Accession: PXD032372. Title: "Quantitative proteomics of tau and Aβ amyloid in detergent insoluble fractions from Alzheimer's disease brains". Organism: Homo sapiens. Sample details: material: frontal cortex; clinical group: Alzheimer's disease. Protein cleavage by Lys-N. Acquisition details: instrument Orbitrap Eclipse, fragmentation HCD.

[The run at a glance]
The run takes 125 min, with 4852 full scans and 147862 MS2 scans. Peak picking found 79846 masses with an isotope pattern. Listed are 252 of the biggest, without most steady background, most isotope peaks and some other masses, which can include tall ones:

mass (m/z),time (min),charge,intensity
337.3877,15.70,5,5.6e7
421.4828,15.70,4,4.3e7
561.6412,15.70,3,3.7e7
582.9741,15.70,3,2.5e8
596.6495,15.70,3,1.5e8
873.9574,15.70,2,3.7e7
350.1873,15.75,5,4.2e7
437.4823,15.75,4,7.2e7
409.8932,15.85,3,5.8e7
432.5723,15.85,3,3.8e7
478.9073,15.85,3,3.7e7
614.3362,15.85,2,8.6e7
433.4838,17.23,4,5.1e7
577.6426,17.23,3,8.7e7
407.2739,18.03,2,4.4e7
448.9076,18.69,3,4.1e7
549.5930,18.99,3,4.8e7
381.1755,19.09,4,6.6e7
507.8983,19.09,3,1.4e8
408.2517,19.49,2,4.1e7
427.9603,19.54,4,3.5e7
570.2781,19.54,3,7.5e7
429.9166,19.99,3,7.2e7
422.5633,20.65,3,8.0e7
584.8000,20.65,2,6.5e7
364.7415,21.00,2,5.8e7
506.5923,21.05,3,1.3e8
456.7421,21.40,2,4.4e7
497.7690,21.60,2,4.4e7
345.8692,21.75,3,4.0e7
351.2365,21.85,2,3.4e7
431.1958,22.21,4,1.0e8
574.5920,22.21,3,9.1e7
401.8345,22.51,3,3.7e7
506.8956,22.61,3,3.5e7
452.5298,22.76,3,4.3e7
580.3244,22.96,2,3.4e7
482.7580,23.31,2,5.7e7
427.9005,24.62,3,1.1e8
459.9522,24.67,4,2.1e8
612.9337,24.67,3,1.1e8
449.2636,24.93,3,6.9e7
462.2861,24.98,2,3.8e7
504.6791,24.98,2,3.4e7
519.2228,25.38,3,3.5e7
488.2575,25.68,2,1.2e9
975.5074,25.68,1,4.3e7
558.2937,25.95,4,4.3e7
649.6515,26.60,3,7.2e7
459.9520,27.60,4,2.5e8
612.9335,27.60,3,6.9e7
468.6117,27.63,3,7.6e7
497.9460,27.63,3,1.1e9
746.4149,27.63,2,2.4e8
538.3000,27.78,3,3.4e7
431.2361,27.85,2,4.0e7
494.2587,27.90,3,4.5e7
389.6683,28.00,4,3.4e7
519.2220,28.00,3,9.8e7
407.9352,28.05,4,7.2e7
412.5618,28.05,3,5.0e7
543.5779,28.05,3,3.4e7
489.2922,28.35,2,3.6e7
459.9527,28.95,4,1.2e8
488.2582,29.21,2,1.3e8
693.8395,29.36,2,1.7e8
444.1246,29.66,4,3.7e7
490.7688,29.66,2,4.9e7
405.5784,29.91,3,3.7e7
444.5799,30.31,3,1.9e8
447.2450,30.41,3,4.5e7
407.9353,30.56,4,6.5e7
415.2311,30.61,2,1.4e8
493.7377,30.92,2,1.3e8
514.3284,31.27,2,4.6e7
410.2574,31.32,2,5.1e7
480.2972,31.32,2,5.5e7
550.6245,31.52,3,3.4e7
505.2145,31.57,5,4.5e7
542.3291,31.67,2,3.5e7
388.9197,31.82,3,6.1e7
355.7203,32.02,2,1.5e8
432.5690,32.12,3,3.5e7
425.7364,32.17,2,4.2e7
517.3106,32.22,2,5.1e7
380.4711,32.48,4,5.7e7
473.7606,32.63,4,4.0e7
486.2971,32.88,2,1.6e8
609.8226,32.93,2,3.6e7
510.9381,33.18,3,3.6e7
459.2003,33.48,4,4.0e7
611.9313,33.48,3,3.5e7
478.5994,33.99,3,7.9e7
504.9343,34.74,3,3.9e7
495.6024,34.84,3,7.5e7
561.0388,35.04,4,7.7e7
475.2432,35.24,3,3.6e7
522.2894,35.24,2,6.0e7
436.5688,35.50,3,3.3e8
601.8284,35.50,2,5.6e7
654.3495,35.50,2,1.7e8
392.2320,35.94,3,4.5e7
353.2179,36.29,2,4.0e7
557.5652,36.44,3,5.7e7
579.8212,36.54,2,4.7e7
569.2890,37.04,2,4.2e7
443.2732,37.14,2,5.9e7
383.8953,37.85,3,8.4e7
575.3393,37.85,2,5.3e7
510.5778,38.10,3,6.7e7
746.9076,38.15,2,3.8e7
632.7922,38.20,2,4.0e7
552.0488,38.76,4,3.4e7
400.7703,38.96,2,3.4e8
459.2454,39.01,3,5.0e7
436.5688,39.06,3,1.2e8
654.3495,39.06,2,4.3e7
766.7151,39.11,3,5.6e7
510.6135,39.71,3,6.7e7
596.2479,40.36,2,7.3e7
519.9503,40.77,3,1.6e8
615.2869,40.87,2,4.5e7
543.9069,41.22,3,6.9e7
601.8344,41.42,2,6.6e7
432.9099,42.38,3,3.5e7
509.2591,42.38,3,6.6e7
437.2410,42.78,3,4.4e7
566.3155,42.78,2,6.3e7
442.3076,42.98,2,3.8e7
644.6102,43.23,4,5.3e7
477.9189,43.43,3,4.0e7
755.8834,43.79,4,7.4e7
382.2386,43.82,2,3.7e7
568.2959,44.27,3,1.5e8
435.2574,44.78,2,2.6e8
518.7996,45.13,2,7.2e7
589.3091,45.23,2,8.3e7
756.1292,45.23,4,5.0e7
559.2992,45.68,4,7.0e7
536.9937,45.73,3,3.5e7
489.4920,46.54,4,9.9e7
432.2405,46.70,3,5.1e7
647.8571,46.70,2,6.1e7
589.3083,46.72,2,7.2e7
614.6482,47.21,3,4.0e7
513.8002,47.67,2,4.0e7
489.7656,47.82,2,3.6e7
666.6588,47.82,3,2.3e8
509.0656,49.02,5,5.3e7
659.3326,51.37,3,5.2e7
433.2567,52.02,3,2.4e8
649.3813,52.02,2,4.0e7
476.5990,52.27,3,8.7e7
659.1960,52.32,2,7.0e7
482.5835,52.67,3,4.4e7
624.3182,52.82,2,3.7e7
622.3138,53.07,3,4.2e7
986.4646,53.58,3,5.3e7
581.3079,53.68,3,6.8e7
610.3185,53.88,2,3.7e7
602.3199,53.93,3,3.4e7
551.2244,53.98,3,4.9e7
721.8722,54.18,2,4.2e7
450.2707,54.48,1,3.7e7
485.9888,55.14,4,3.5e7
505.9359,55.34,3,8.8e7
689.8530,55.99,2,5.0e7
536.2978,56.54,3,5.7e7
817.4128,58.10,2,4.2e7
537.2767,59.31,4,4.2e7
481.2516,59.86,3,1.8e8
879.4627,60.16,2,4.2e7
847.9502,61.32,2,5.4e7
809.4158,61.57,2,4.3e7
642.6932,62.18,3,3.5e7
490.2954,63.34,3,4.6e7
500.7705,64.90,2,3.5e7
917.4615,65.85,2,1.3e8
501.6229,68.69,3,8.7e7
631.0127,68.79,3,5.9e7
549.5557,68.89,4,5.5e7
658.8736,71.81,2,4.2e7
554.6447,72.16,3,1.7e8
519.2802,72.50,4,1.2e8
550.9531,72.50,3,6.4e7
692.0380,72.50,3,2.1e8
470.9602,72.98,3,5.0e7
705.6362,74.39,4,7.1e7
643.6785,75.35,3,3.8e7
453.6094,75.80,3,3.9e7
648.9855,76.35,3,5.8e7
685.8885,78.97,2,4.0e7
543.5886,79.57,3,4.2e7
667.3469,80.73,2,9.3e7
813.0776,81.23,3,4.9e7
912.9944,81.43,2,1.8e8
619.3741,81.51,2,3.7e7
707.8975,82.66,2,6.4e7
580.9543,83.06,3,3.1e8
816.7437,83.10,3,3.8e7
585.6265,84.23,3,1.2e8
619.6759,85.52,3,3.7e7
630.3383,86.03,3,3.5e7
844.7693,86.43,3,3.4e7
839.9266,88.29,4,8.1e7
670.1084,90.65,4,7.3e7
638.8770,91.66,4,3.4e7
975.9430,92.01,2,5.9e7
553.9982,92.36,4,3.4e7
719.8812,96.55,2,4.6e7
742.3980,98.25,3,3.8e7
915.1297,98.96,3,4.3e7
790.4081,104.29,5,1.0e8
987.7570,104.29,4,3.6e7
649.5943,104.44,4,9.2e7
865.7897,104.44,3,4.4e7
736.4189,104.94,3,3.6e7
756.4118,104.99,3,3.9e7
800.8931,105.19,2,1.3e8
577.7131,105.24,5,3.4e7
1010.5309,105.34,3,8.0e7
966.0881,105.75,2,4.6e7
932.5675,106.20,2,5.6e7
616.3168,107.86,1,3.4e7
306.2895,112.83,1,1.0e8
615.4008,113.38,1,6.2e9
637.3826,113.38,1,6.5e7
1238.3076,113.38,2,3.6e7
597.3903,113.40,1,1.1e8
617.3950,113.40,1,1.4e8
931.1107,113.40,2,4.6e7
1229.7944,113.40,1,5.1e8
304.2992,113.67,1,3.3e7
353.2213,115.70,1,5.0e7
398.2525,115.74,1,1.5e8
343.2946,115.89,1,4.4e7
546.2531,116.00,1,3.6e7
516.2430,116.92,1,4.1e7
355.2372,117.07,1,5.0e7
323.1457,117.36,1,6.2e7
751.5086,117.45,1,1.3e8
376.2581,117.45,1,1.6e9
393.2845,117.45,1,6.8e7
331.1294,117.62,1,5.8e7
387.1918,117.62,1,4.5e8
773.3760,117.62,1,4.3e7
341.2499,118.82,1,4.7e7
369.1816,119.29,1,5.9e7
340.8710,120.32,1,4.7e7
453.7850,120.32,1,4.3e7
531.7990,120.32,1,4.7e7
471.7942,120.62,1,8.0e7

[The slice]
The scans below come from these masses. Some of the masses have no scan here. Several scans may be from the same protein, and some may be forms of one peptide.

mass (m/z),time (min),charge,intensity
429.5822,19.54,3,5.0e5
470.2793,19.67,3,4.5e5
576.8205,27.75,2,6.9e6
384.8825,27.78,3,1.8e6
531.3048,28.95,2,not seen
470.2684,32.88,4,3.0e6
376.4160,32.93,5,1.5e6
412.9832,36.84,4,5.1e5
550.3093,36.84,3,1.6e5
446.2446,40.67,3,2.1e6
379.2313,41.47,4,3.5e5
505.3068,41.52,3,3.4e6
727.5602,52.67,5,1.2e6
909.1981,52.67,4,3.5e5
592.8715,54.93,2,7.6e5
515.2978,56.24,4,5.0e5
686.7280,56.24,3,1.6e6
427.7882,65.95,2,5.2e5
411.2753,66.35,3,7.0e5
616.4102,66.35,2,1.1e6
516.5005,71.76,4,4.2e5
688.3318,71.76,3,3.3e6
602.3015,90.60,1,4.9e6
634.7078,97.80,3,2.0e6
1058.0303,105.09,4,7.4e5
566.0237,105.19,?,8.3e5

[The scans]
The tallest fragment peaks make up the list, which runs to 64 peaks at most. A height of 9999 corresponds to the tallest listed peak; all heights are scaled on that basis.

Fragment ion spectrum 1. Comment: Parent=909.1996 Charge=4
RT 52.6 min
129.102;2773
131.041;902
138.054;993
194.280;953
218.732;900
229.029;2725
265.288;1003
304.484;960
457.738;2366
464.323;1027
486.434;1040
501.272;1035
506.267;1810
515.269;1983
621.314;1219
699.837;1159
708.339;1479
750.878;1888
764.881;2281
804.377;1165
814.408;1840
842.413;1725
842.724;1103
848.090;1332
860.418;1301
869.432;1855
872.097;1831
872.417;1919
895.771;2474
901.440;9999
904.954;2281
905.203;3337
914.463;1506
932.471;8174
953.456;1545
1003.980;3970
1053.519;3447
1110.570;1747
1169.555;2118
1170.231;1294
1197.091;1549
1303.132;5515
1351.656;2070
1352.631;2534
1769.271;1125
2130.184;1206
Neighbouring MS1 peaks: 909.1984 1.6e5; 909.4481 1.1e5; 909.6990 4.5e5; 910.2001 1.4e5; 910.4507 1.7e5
Peaks accounted for: 901.440 y24^3; 932.471 b11; 1303.132 y23^2; 1003.980 y17^2; 1053.519 y18^2; 905.203 parent-NH3^4 iso1; 457.738 b11-H2O^2; 764.881 b17^2; 904.954 parent-NH3^4; 1351.656 y24^2; 515.269 b12^2; 814.408 b18^2; 506.267 b12-H2O^2; 1197.091 y21^2; 953.456 y16^2; 914.463 b11-H2O; 708.339 b16^2; 621.314 b14^2; 699.837 b16-NH3^2
Interpretation: KGGSGGKTTGTPPDSSLVTYELHSRPEQDKFSQAA
Confidence in the match: 0.60
Other possibilities: none

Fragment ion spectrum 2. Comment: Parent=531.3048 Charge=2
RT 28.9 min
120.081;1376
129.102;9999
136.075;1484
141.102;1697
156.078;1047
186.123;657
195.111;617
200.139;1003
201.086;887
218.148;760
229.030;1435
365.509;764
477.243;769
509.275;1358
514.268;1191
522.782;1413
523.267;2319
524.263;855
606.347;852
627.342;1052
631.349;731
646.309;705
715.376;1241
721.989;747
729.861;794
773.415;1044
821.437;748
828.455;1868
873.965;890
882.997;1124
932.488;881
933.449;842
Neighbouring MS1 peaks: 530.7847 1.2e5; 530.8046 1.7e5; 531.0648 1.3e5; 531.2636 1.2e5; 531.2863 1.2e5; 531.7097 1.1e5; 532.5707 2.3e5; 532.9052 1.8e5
Peaks accounted for: nothing assigned
Interpretation: no reliable match

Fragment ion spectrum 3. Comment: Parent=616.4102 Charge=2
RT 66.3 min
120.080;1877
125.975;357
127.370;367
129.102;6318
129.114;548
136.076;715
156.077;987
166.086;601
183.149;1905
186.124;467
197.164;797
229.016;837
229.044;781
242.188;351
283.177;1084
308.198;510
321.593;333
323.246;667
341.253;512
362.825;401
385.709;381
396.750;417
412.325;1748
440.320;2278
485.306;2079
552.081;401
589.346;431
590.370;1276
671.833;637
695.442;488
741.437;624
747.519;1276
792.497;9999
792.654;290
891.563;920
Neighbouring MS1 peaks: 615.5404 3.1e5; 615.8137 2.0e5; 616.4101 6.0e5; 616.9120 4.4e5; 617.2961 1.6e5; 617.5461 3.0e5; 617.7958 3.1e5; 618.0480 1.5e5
Peaks accounted for: 792.497 y8; 440.320 b4; 485.306 y5; 412.325 a4; 747.519 b7; 283.177 internal PGK; 891.563 y9; 323.246 b3-H2O; 341.253 b3; 308.198 internal PPL; 695.442 y7; 186.124 internal GK; 396.750 y8^2; 242.188 b2
Interpretation: KIVVPPLPGKAL
Confidence in the match: 0.90
Other possibilities: none

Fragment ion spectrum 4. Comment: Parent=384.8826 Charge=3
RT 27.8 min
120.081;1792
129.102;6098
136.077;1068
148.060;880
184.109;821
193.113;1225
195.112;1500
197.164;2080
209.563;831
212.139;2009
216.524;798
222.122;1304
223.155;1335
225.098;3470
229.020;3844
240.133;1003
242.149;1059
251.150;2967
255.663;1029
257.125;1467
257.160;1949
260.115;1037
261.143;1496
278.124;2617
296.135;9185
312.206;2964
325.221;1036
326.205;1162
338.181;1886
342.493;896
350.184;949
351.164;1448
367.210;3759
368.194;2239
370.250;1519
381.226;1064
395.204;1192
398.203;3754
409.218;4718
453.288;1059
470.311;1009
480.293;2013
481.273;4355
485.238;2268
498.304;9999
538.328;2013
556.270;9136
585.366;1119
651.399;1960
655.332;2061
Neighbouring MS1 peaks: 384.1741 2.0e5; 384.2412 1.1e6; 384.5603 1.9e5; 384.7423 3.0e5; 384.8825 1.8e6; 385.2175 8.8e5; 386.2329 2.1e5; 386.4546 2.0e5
Peaks accounted for: 498.304 b4; 296.135 internal ASH; 556.270 y5; 409.218 internal ASHL; 481.273 b4-NH3; 367.210 b3-H2O; 398.203 y3; 225.098 internal SH; 251.150 internal HL; 278.124 internal ASH-H2O; 485.238 y4; 368.194 b3-NH3; 655.332 y6; 480.293 b4-H2O; 257.160 b2; 338.181 internal SHL; 120.081 b2-H2O^2; 261.143 y2; 257.125 internal QQ; 223.155 internal HL-CO; 193.113 b3^2; 395.204 internal VASH; 242.149 internal QL; 240.133 b2-NH3; 148.060 y1; 184.109 b3-H2O^2
Interpretation: KQQLVASHLE
Confidence in the match: 0.99
Other possibilities: none

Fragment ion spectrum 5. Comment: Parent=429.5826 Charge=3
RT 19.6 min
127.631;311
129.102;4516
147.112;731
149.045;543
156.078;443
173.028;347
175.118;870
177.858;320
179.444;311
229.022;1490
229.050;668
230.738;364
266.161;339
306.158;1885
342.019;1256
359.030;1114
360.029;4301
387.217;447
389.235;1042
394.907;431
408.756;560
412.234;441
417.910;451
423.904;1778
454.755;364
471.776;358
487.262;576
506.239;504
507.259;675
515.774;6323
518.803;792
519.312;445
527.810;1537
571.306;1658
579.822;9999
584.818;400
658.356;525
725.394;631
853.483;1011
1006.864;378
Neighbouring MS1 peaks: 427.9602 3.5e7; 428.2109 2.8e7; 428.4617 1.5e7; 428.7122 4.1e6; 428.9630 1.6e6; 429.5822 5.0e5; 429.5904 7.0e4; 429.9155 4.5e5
Peaks accounted for: 579.822 y10^2; 515.774 y9^2; 129.102 b2^2; 306.158 y2; 423.904 parent-NH3^3; 571.306 y10-NH3^2; 175.118 y1; 507.259 y9-NH3^2; 487.262 y8^2; 506.239 y4
Interpretation: KKGPRTIAEMR
Confidence in the match: 0.99
Other possibilities: none

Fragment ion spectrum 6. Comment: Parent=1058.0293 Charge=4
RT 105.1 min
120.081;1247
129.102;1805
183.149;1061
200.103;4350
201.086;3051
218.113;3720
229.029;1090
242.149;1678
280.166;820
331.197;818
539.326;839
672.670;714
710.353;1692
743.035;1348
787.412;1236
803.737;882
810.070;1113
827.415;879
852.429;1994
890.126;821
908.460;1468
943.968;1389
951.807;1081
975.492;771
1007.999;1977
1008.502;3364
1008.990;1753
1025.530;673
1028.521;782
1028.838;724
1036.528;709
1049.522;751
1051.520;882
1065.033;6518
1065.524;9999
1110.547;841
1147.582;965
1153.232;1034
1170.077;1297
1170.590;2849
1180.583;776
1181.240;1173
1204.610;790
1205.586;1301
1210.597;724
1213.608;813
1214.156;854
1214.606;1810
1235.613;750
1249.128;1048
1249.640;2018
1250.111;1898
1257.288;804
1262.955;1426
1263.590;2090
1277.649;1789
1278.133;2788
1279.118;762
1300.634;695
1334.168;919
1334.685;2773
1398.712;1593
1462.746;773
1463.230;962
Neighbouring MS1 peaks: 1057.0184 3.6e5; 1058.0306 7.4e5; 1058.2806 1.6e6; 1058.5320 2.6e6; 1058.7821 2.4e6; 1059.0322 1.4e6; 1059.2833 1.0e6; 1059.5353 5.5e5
Peaks accounted for: 1065.033 b18^2; 200.103 y2-H2O; 218.113 y2; 1008.502 b17^2 iso1; 201.086 y2-NH3; 1249.640 b22^2 iso1; 1007.999 b17^2; 1277.649 b23^2; 710.353 b18^3; 242.149 internal AGL; 908.460 b15^2; 943.968 b16^2; 1170.077 b20^2; 1249.128 b22^2; 1334.168 b24^2; 331.197 y3; 1213.608 b21^2; 1204.610 b21-H2O^2; 1028.521 b28^3
Interpretation: KRLTELETAVRC(+57.02)DQDAQNPLSAGLQGAC(+57.02)LMETVELLQA
Confidence in the match: 0.90
Other possibilities: none

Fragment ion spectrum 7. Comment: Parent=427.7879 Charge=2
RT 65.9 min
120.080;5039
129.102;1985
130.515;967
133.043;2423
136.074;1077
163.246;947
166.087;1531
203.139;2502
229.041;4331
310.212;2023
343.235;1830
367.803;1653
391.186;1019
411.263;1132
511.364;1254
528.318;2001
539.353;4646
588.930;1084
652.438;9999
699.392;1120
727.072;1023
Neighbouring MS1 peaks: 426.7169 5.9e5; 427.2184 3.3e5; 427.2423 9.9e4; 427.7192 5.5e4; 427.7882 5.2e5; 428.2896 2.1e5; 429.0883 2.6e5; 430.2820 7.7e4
Peaks accounted for: 652.438 b6; 539.353 b5; 203.139 y2; 310.212 internal PVL; 343.235 b3; 411.263 internal LTPV
Interpretation: KLTPVLLA
Confidence in the match: 0.90
Other possibilities: none

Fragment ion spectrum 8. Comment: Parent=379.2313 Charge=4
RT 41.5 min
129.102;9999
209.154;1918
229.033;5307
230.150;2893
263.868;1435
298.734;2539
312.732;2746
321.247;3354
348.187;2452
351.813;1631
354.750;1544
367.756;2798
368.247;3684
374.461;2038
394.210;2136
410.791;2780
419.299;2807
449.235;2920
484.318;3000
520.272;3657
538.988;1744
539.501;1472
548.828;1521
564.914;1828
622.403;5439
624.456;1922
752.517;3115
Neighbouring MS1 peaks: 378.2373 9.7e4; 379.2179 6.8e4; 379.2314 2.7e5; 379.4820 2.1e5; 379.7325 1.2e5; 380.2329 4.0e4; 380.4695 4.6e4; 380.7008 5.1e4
Peaks accounted for: 368.247 b6-NH3^2; 520.272 y5; 752.517 b6; 449.235 y4; 367.756 b6-H2O^2; 312.732 b5^2; 348.187 y3; 624.456 b5
Interpretation: KRLLLQLEATKNS
Confidence in the match: 0.90
Other possibilities: none

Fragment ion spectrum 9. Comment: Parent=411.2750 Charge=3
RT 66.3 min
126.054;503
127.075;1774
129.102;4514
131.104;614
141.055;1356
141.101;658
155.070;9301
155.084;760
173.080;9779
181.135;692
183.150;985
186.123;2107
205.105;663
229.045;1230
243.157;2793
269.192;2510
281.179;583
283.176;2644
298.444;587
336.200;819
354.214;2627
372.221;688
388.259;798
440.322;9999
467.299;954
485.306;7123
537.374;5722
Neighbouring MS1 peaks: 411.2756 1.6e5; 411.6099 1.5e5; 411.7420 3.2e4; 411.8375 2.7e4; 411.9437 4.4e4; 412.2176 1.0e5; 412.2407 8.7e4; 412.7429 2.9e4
Peaks accounted for: 440.322 b4; 485.306 y5; 537.374 b5; 243.157 y5^2; 283.176 internal PGK; 354.214 internal PGKA; 269.192 b5^2
Interpretation: KIVVPPLPGKAL
Confidence in the match: 0.90
Other possibilities: none

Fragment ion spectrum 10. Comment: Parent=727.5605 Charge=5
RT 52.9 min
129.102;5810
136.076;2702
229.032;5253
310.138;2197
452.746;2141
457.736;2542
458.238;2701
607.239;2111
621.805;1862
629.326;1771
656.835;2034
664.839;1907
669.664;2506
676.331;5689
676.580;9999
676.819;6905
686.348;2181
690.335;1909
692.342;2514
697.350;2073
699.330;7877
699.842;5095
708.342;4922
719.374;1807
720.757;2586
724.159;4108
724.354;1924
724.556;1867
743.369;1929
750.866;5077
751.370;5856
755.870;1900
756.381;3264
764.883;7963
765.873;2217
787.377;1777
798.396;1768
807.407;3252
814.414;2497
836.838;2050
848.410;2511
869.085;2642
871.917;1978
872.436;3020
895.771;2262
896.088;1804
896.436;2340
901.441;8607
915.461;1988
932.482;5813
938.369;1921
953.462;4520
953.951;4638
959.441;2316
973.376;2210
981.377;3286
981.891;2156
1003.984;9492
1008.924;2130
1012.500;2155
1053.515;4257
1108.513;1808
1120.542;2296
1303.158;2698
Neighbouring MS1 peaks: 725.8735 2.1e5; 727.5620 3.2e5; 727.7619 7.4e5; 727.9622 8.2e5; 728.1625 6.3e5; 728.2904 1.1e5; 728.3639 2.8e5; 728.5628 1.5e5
Peaks accounted for: 1003.984 y17^2; 901.441 y24^3; 764.883 b17^2; 699.330 b16-H2O^2; 751.370 y13^2 iso1; 932.482 b11; 750.866 y13^2; 708.342 b16^2; 953.462 y16^2; 1053.515 y18^2; 724.159 parent-NH3^5; 756.381 b17-NH3^2; 807.407 y14^2; 136.076 Y immonium; 458.238 b11-H2O^2 iso1; 869.085 y23^3; 457.736 b11-H2O^2; 669.664 y17^3; 814.414 b18^2; 1120.542 y10; 310.138 internal PPD; 1012.500 b12-NH3; 915.461 b11-NH3; 871.917 y15^2; 724.354 parent-NH3^5 iso1; 755.870 b17-H2O^2; 724.556 parent-NH3^5 iso2; 798.396 y21^3
Interpretation: KGGSGGKTTGTPPDSSLVTYELHSRPEQDKFSQAA
Confidence in the match: 0.90
Other possibilities: none

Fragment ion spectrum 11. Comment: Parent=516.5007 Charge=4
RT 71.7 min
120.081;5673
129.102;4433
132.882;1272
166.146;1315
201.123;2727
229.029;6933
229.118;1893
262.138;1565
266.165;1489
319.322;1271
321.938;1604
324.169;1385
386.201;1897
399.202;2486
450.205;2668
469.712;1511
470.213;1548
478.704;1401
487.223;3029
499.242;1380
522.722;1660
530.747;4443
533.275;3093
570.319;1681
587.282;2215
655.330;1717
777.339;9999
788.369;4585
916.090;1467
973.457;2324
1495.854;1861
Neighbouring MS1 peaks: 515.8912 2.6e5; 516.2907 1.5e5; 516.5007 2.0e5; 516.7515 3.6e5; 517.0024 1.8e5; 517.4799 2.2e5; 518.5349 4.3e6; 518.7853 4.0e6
Peaks accounted for: 777.339 b7; 120.081 F immonium; 788.369 y7; 530.747 y10^2; 533.275 b5; 487.223 y9^2; 201.123 internal LS; 450.205 y8-NH3^2; 399.202 y3; 973.457 y9; 587.282 y11^2; 386.201 b4; 229.118 internal DL; 262.138 y2; 470.213 internal FNAH
Interpretation: KAADFEDLLSGQGFNAHKD
Confidence in the match: 0.99
Other possibilities: none

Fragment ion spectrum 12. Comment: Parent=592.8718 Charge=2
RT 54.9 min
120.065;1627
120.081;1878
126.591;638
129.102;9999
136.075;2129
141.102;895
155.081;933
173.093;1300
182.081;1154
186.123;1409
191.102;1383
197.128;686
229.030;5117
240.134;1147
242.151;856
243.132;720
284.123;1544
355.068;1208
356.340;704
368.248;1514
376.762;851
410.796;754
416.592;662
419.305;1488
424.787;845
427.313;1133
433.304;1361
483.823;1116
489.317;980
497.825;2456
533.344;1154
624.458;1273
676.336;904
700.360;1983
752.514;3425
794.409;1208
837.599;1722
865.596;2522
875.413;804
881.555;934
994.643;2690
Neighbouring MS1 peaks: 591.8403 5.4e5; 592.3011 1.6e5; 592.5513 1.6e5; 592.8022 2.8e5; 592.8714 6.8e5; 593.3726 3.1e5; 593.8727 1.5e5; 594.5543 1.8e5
Relative to scan 8, this peptide measures about 329.17 Da lighter. Recurring here: that scan's b5 and b6. Moved by the same mass: that scan's y4 to 120.065 (y1 here), y5 to 191.102 (y2 here).
Peaks accounted for: 752.514 b6; 994.643 b8; 865.596 b7; 497.825 b8^2; 837.599 a7; 120.065 y1; 368.248 b6-NH3^2; 191.102 y2; 433.304 b7^2; 173.093 y2-H2O; 624.458 b5; 533.344 b9^2; 489.317 b8-NH3^2; 376.762 b6^2; 424.787 b7-NH3^2
Interpretation: KRLLLQLEAT
Confidence in the match: 0.99
Other possibilities: none

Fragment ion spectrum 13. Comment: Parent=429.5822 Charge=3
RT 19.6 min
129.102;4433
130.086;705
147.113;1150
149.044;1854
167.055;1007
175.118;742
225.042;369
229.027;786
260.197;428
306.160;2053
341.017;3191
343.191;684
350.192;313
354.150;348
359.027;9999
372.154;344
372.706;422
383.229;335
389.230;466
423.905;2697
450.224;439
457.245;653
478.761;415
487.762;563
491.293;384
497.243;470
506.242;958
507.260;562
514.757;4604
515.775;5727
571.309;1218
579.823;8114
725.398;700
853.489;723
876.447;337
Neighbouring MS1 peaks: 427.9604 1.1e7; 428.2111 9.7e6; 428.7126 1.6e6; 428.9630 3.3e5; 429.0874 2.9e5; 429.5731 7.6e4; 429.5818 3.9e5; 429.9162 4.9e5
Same precursor as scan 5 and at about the same time. The peaks in common include scan 5's b2^2, y1, y2, y4, y9^2 and y10^2.
Peaks accounted for: 579.823 y10^2; 515.775 y9^2; 129.102 b2^2; 423.905 parent-NH3^3; 306.160 y2; 571.309 y10-NH3^2; 506.242 y4; 175.118 y1; 507.260 y9-NH3^2; 491.293 b9^2
Interpretation: KKGPRTIAEMR
Confidence in the match: 0.99
Other possibilities: none

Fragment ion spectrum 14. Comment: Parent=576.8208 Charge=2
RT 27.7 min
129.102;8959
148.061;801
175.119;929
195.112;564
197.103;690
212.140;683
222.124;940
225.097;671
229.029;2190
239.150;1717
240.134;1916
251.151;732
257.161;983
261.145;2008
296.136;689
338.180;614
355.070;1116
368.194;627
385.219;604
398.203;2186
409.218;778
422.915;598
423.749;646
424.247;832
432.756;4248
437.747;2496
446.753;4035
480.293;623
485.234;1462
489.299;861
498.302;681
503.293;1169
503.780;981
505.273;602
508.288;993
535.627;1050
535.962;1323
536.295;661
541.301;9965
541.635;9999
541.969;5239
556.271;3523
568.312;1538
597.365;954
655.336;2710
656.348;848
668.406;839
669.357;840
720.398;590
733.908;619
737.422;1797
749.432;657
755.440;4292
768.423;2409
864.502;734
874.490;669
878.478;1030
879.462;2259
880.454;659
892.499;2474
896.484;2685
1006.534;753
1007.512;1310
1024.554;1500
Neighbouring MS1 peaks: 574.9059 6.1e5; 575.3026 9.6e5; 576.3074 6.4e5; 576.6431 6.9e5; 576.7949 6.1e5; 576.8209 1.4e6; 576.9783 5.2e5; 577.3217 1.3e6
Same neutral mass as scan 4, at another charge and at about the same time. The peaks in common include scan 4's b2, b4, y1, y2, y3, y4, y5 and y6.
Peaks accounted for: 755.440 b7; 446.753 b8^2; 556.271 y5; 655.336 y6; 896.484 y8; 437.747 b8-H2O^2; 892.499 b8; 768.423 y7; 879.462 y8-NH3; 398.203 y3; 261.145 y2; 240.134 b2-NH3; 737.422 b7-H2O; 239.150 b2-H2O; 568.312 parent-NH3^2; 485.234 y4; 1007.512 y9-NH3; 503.293 b9^2; 878.478 y8-H2O; 257.161 b2; 597.365 b5; 668.406 b6; 148.061 y1; 409.218 internal ASHL; 1006.534 y9-H2O; 864.502 a8; 251.151 internal HL; 197.103 internal SH-CO; 296.136 internal ASH; 498.302 b4; 225.097 internal SH; 874.490 b8-H2O; 368.194 b3-NH3; 480.293 b4-H2O; 338.180 internal SHL; 385.219 b3
Interpretation: KQQLVASHLE
Confidence in the match: 0.99
Other possibilities: none

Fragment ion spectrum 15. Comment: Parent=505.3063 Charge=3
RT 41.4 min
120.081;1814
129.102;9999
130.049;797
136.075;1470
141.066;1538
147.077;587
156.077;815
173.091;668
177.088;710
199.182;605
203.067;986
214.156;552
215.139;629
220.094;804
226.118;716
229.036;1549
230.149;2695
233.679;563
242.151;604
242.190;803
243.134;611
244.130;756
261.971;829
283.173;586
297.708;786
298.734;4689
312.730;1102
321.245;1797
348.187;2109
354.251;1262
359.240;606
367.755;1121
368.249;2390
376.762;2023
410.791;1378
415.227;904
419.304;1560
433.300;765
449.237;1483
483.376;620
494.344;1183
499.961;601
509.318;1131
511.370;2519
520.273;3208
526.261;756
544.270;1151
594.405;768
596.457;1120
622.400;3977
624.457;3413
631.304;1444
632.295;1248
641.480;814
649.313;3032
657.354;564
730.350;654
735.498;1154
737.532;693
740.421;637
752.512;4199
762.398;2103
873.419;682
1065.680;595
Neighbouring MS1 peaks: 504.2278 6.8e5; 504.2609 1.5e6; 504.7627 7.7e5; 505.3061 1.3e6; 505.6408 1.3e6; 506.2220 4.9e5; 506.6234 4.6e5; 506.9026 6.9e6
The same neutral mass as scan 8, in a different charge state and at about the same time. Shared peaks include scan 8's b5, b5^2, b6, y3, y4 and y5.
Peaks accounted for: 752.512 b6; 624.457 b5; 520.273 y5; 649.313 y6; 511.370 b4; 368.249 b6-NH3^2; 348.187 y3; 762.398 y7; 376.762 b6^2; 449.237 y4; 631.304 y6-H2O; 632.295 y6-NH3; 494.344 b4-NH3; 735.498 b6-NH3; 367.755 b6-H2O^2; 596.457 a5; 312.730 b5^2; 203.067 y2-NH3; 415.227 internal ATKN; 220.094 y2; 433.300 b7^2; 873.419 y8-NH3; 483.376 a4; 1065.680 b9
Interpretation: KRLLLQLEATKNS
Confidence in the match: 0.99
Other possibilities: none

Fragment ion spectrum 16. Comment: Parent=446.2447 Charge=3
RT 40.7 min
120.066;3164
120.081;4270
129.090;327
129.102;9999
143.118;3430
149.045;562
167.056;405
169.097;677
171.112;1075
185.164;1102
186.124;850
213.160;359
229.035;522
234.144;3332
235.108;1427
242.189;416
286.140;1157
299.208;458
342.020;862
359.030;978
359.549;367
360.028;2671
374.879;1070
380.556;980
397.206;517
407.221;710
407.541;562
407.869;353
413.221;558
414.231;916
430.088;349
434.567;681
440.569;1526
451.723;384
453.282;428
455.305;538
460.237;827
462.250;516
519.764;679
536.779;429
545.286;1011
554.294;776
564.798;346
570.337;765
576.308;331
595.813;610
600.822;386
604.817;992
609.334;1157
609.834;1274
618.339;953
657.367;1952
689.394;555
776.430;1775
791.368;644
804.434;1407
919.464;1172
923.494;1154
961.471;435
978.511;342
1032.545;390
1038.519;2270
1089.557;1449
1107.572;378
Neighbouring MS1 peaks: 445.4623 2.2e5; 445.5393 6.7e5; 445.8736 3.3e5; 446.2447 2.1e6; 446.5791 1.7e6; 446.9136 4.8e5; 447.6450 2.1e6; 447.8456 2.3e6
Peaks accounted for: 120.081 F immonium; 120.066 y1; 1038.519 y9; 776.430 y7; 440.569 parent-NH3^3; 1089.557 b10; 609.834 b11^2 iso1; 919.464 b8; 609.334 b11^2; 286.140 internal GLD; 923.494 y8; 545.286 b10^2; 604.817 y11^2; 414.231 b4; 186.124 b2; 460.237 b8^2; 519.764 y9^2; 169.097 b2-NH3; 595.813 y11-H2O^2; 689.394 y6; 397.206 b4-NH3; 462.250 y8^2; 299.208 b3; 536.779 b10-NH3^2; 1032.545 b9; 600.822 b11-NH3^2; 451.723 b8-NH3^2; 576.308 y10^2
Interpretation: KGLDFSDRIGKT
Confidence in the match: 0.99
Other possibilities: none

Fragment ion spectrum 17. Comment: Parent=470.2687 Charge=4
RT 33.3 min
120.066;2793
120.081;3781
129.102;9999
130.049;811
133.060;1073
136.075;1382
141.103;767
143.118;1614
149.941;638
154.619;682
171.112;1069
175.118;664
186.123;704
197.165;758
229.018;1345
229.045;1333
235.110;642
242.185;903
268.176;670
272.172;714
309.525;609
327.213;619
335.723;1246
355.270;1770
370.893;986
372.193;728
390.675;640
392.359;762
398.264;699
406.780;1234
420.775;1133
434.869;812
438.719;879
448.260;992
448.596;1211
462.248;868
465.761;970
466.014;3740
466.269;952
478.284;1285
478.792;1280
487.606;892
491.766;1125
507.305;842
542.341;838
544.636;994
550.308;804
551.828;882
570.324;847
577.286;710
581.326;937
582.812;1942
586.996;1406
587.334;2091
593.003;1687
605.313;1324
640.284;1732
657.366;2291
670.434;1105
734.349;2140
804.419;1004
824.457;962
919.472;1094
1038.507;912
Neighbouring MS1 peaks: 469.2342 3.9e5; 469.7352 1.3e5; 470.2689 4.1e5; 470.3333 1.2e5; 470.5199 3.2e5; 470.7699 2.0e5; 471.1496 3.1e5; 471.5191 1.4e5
Relative to scan 16, this peptide measures about 541.33 Da heavier. The peaks in common include that scan's y1, y8^2 and y9.
Peaks accounted for: 120.081 F immonium; 466.014 parent-NH3^4; 120.066 y1; 587.334 b16^3 iso1; 586.996 b16^3; 478.284 b9^2; 335.723 b6^2; 420.775 b8^2; 670.434 b6; 465.761 parent-H2O^4; 466.269 parent-NH3^4 iso1; 1038.507 y9; 487.606 b13^3; 551.828 b10^2; 462.248 y8^2; 542.341 b5; 268.176 b2-NH3; 327.213 b6-NH3^2
Interpretation: KRVGTKGLDFSDRIGKT
Confidence in the match: 0.90
Other possibilities: none

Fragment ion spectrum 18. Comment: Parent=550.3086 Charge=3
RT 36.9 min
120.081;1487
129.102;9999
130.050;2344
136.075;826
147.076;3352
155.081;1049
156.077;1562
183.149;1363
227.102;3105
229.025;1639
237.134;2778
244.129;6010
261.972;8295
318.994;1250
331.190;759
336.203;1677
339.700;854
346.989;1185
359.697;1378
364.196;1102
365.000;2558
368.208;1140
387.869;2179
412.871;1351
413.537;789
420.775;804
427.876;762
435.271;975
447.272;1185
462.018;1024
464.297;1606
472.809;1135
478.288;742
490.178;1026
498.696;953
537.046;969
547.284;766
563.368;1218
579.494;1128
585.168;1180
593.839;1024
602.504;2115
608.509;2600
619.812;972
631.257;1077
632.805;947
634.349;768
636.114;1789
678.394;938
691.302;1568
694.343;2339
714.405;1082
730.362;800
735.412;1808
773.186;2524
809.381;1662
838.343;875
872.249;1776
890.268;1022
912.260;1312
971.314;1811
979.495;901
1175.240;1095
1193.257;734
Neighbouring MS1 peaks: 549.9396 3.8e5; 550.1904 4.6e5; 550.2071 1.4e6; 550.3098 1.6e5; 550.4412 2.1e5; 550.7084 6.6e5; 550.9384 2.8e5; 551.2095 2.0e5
Compared with scan 17, this peptide measures about 229.14 Da lighter. The peaks in common include scan 17's b8^2 and b9^2. Moved by the same mass: that scan's y9 to 809.381 (y7 here).
Peaks accounted for: 809.381 y7; 120.081 F immonium; 420.775 b8^2; 547.284 y5; 478.288 b9^2
Interpretation: KRVGTKGLDFSDRIG
Confidence in the match: 0.90
Other possibilities: none

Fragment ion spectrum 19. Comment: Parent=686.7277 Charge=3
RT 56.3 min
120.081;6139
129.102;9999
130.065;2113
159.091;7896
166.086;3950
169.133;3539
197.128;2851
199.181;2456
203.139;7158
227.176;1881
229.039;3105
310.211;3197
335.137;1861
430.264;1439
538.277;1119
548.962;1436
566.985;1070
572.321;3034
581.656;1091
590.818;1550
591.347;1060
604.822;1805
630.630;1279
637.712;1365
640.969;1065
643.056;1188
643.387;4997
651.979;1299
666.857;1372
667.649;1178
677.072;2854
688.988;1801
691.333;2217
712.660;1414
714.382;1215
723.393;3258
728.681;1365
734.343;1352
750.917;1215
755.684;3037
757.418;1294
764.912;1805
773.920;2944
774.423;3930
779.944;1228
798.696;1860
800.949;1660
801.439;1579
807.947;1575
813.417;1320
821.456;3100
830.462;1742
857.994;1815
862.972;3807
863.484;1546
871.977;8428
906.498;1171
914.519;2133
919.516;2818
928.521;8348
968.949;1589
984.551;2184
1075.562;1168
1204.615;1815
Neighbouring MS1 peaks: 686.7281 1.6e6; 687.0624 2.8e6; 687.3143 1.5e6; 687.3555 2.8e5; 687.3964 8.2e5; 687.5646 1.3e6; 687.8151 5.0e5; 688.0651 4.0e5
Peaks accounted for: 871.977 b16^2; 928.521 b17^2; 203.139 y2; 774.423 b7; 862.972 b16-H2O^2; 723.393 b13^2; 310.211 internal PVL; 773.920 b14^2; 919.516 b17-H2O^2; 1204.615 b11; 764.912 b14-H2O^2; 430.264 b4; 666.857 b12^2; 757.418 b7-NH3; 714.382 b13-H2O^2; 750.917 y14^2; 906.498 y17-NH3^2; 1075.562 b10; 538.277 b10^2
Interpretation: KTTVKESATEEKLTPVLLA
Confidence in the match: 0.99
Other possibilities: none

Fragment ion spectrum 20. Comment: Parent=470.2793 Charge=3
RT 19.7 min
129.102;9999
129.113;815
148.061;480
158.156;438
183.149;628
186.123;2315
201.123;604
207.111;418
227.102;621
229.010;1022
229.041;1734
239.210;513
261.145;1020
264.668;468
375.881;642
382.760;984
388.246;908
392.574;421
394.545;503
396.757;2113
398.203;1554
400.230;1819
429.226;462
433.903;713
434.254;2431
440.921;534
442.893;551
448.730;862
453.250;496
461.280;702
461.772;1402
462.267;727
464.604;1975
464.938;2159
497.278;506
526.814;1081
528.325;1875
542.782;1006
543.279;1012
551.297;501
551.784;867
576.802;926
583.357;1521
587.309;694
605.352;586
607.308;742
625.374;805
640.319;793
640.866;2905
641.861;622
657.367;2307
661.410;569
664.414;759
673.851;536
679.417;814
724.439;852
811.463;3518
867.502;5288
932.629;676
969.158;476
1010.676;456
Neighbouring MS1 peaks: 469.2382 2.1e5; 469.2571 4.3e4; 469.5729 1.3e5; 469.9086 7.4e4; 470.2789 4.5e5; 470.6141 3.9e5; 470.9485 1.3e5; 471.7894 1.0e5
Peaks accounted for: 867.502 y8; 640.866 y12^2; 434.254 y8^2; 657.367 y6; 464.938 parent-NH3^3 iso1; 464.604 parent-NH3^3; 528.325 y5; 400.230 y4; 583.357 y11^2; 526.814 y10^2; 129.113 R immonium; 227.102 b2-NH3; 264.668 y5^2
Interpretation: KDIGKPIEKGPRA
Confidence in the match: 0.99
Other possibilities: none

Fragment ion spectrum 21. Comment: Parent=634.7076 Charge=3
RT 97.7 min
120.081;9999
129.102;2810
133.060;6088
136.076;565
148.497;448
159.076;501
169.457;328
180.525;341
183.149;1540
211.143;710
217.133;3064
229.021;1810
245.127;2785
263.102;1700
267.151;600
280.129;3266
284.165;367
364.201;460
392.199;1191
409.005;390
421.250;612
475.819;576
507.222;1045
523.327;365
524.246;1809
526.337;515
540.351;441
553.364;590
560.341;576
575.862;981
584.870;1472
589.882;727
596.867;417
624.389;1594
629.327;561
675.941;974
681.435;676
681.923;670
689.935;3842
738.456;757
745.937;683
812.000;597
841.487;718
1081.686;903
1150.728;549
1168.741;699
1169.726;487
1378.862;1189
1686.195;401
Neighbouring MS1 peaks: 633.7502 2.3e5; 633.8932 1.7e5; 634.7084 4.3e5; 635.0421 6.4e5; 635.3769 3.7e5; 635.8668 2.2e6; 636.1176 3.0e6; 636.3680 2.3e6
Peaks accounted for: 120.081 F immonium; 133.060 y1; 689.935 b13^2; 280.129 y2; 217.133 internal PF-CO; 245.127 internal PF; 524.246 y4; 263.102 y2-NH3; 624.389 b12-H2O^2; 183.149 internal PL-CO; 584.870 b11^2; 392.199 internal PFF; 1378.862 b13; 507.222 y4-NH3; 575.862 b11-H2O^2; 1081.686 b10; 738.456 b14^2; 211.143 internal PL; 1168.741 b11; 681.435 b13-NH3^2; 812.000 b15^2; 553.364 b5; 1150.728 b11-H2O
Interpretation: KPLTIKSITVSPIPFFN
Confidence in the match: 0.90
Other possibilities: none

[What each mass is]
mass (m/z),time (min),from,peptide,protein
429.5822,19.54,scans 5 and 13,KKGPRTIAEMR,DNAJC6
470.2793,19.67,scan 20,KDIGKPIEKGPRA,EDF1
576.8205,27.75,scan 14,KQQLVASHLE,DCTN2
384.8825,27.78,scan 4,KQQLVASHLE,DCTN2
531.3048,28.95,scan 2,unknown,-
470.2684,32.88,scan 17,KRVGTKGLDFSDRIGKT,DCTN2
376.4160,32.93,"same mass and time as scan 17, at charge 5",KRVGTKGLDFSDRIGKT,DCTN2
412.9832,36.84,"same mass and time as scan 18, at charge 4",KRVGTKGLDFSDRIG,DCTN2
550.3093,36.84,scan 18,KRVGTKGLDFSDRIG,DCTN2
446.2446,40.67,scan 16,KGLDFSDRIGKT,DCTN2
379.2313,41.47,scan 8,KRLLLQLEATKNS,DCTN2
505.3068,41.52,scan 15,KRLLLQLEATKNS,DCTN2
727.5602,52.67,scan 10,KGGSGGKTTGTPPDSSLVTYELHSRPEQDKFSQAA,DCTN2
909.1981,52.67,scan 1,KGGSGGKTTGTPPDSSLVTYELHSRPEQDKFSQAA (uncertain),"DCTN2, if the peptide is right"
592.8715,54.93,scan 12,KRLLLQLEAT,DCTN2
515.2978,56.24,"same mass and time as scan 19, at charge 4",KTTVKESATEEKLTPVLLA,DCTN2
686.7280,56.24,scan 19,KTTVKESATEEKLTPVLLA,DCTN2
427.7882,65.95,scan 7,KLTPVLLA,DCTN2
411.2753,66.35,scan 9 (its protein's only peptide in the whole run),KIVVPPLPGKAL,SNX12 (rests on one peptide)
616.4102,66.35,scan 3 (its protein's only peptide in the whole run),KIVVPPLPGKAL,SNX12 (rests on one peptide)
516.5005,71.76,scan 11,KAADFEDLLSGQGFNAHKD,DNAJC6
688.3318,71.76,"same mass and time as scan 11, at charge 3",KAADFEDLLSGQGFNAHKD,DNAJC6
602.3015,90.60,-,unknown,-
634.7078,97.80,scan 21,KPLTIKSITVSPIPFFN,DNAJC6
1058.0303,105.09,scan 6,KRLTELETAVRC(+57.02)DQDAQNPLSAGLQGAC(+57.02)LMETVELLQA,DCTN2
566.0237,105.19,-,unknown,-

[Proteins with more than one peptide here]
- Scans 4, 6, 7, 8, 10, 12, 14, 15, 16, 17, 18 and 19: 10 peptides of Dynactin subunit 2 (DCTN2, Q13561). These scans cover residues 60-76, 121-139, 146-155, 175-222 and 229-266 of its 401 residues. Scan 1 may belong here too.
- Scans 5, 11, 13 and 21: 3 peptides of Auxilin (DNAJC6, O75061). These scans cover residues 229-245 and 778-807 of its 913 residues.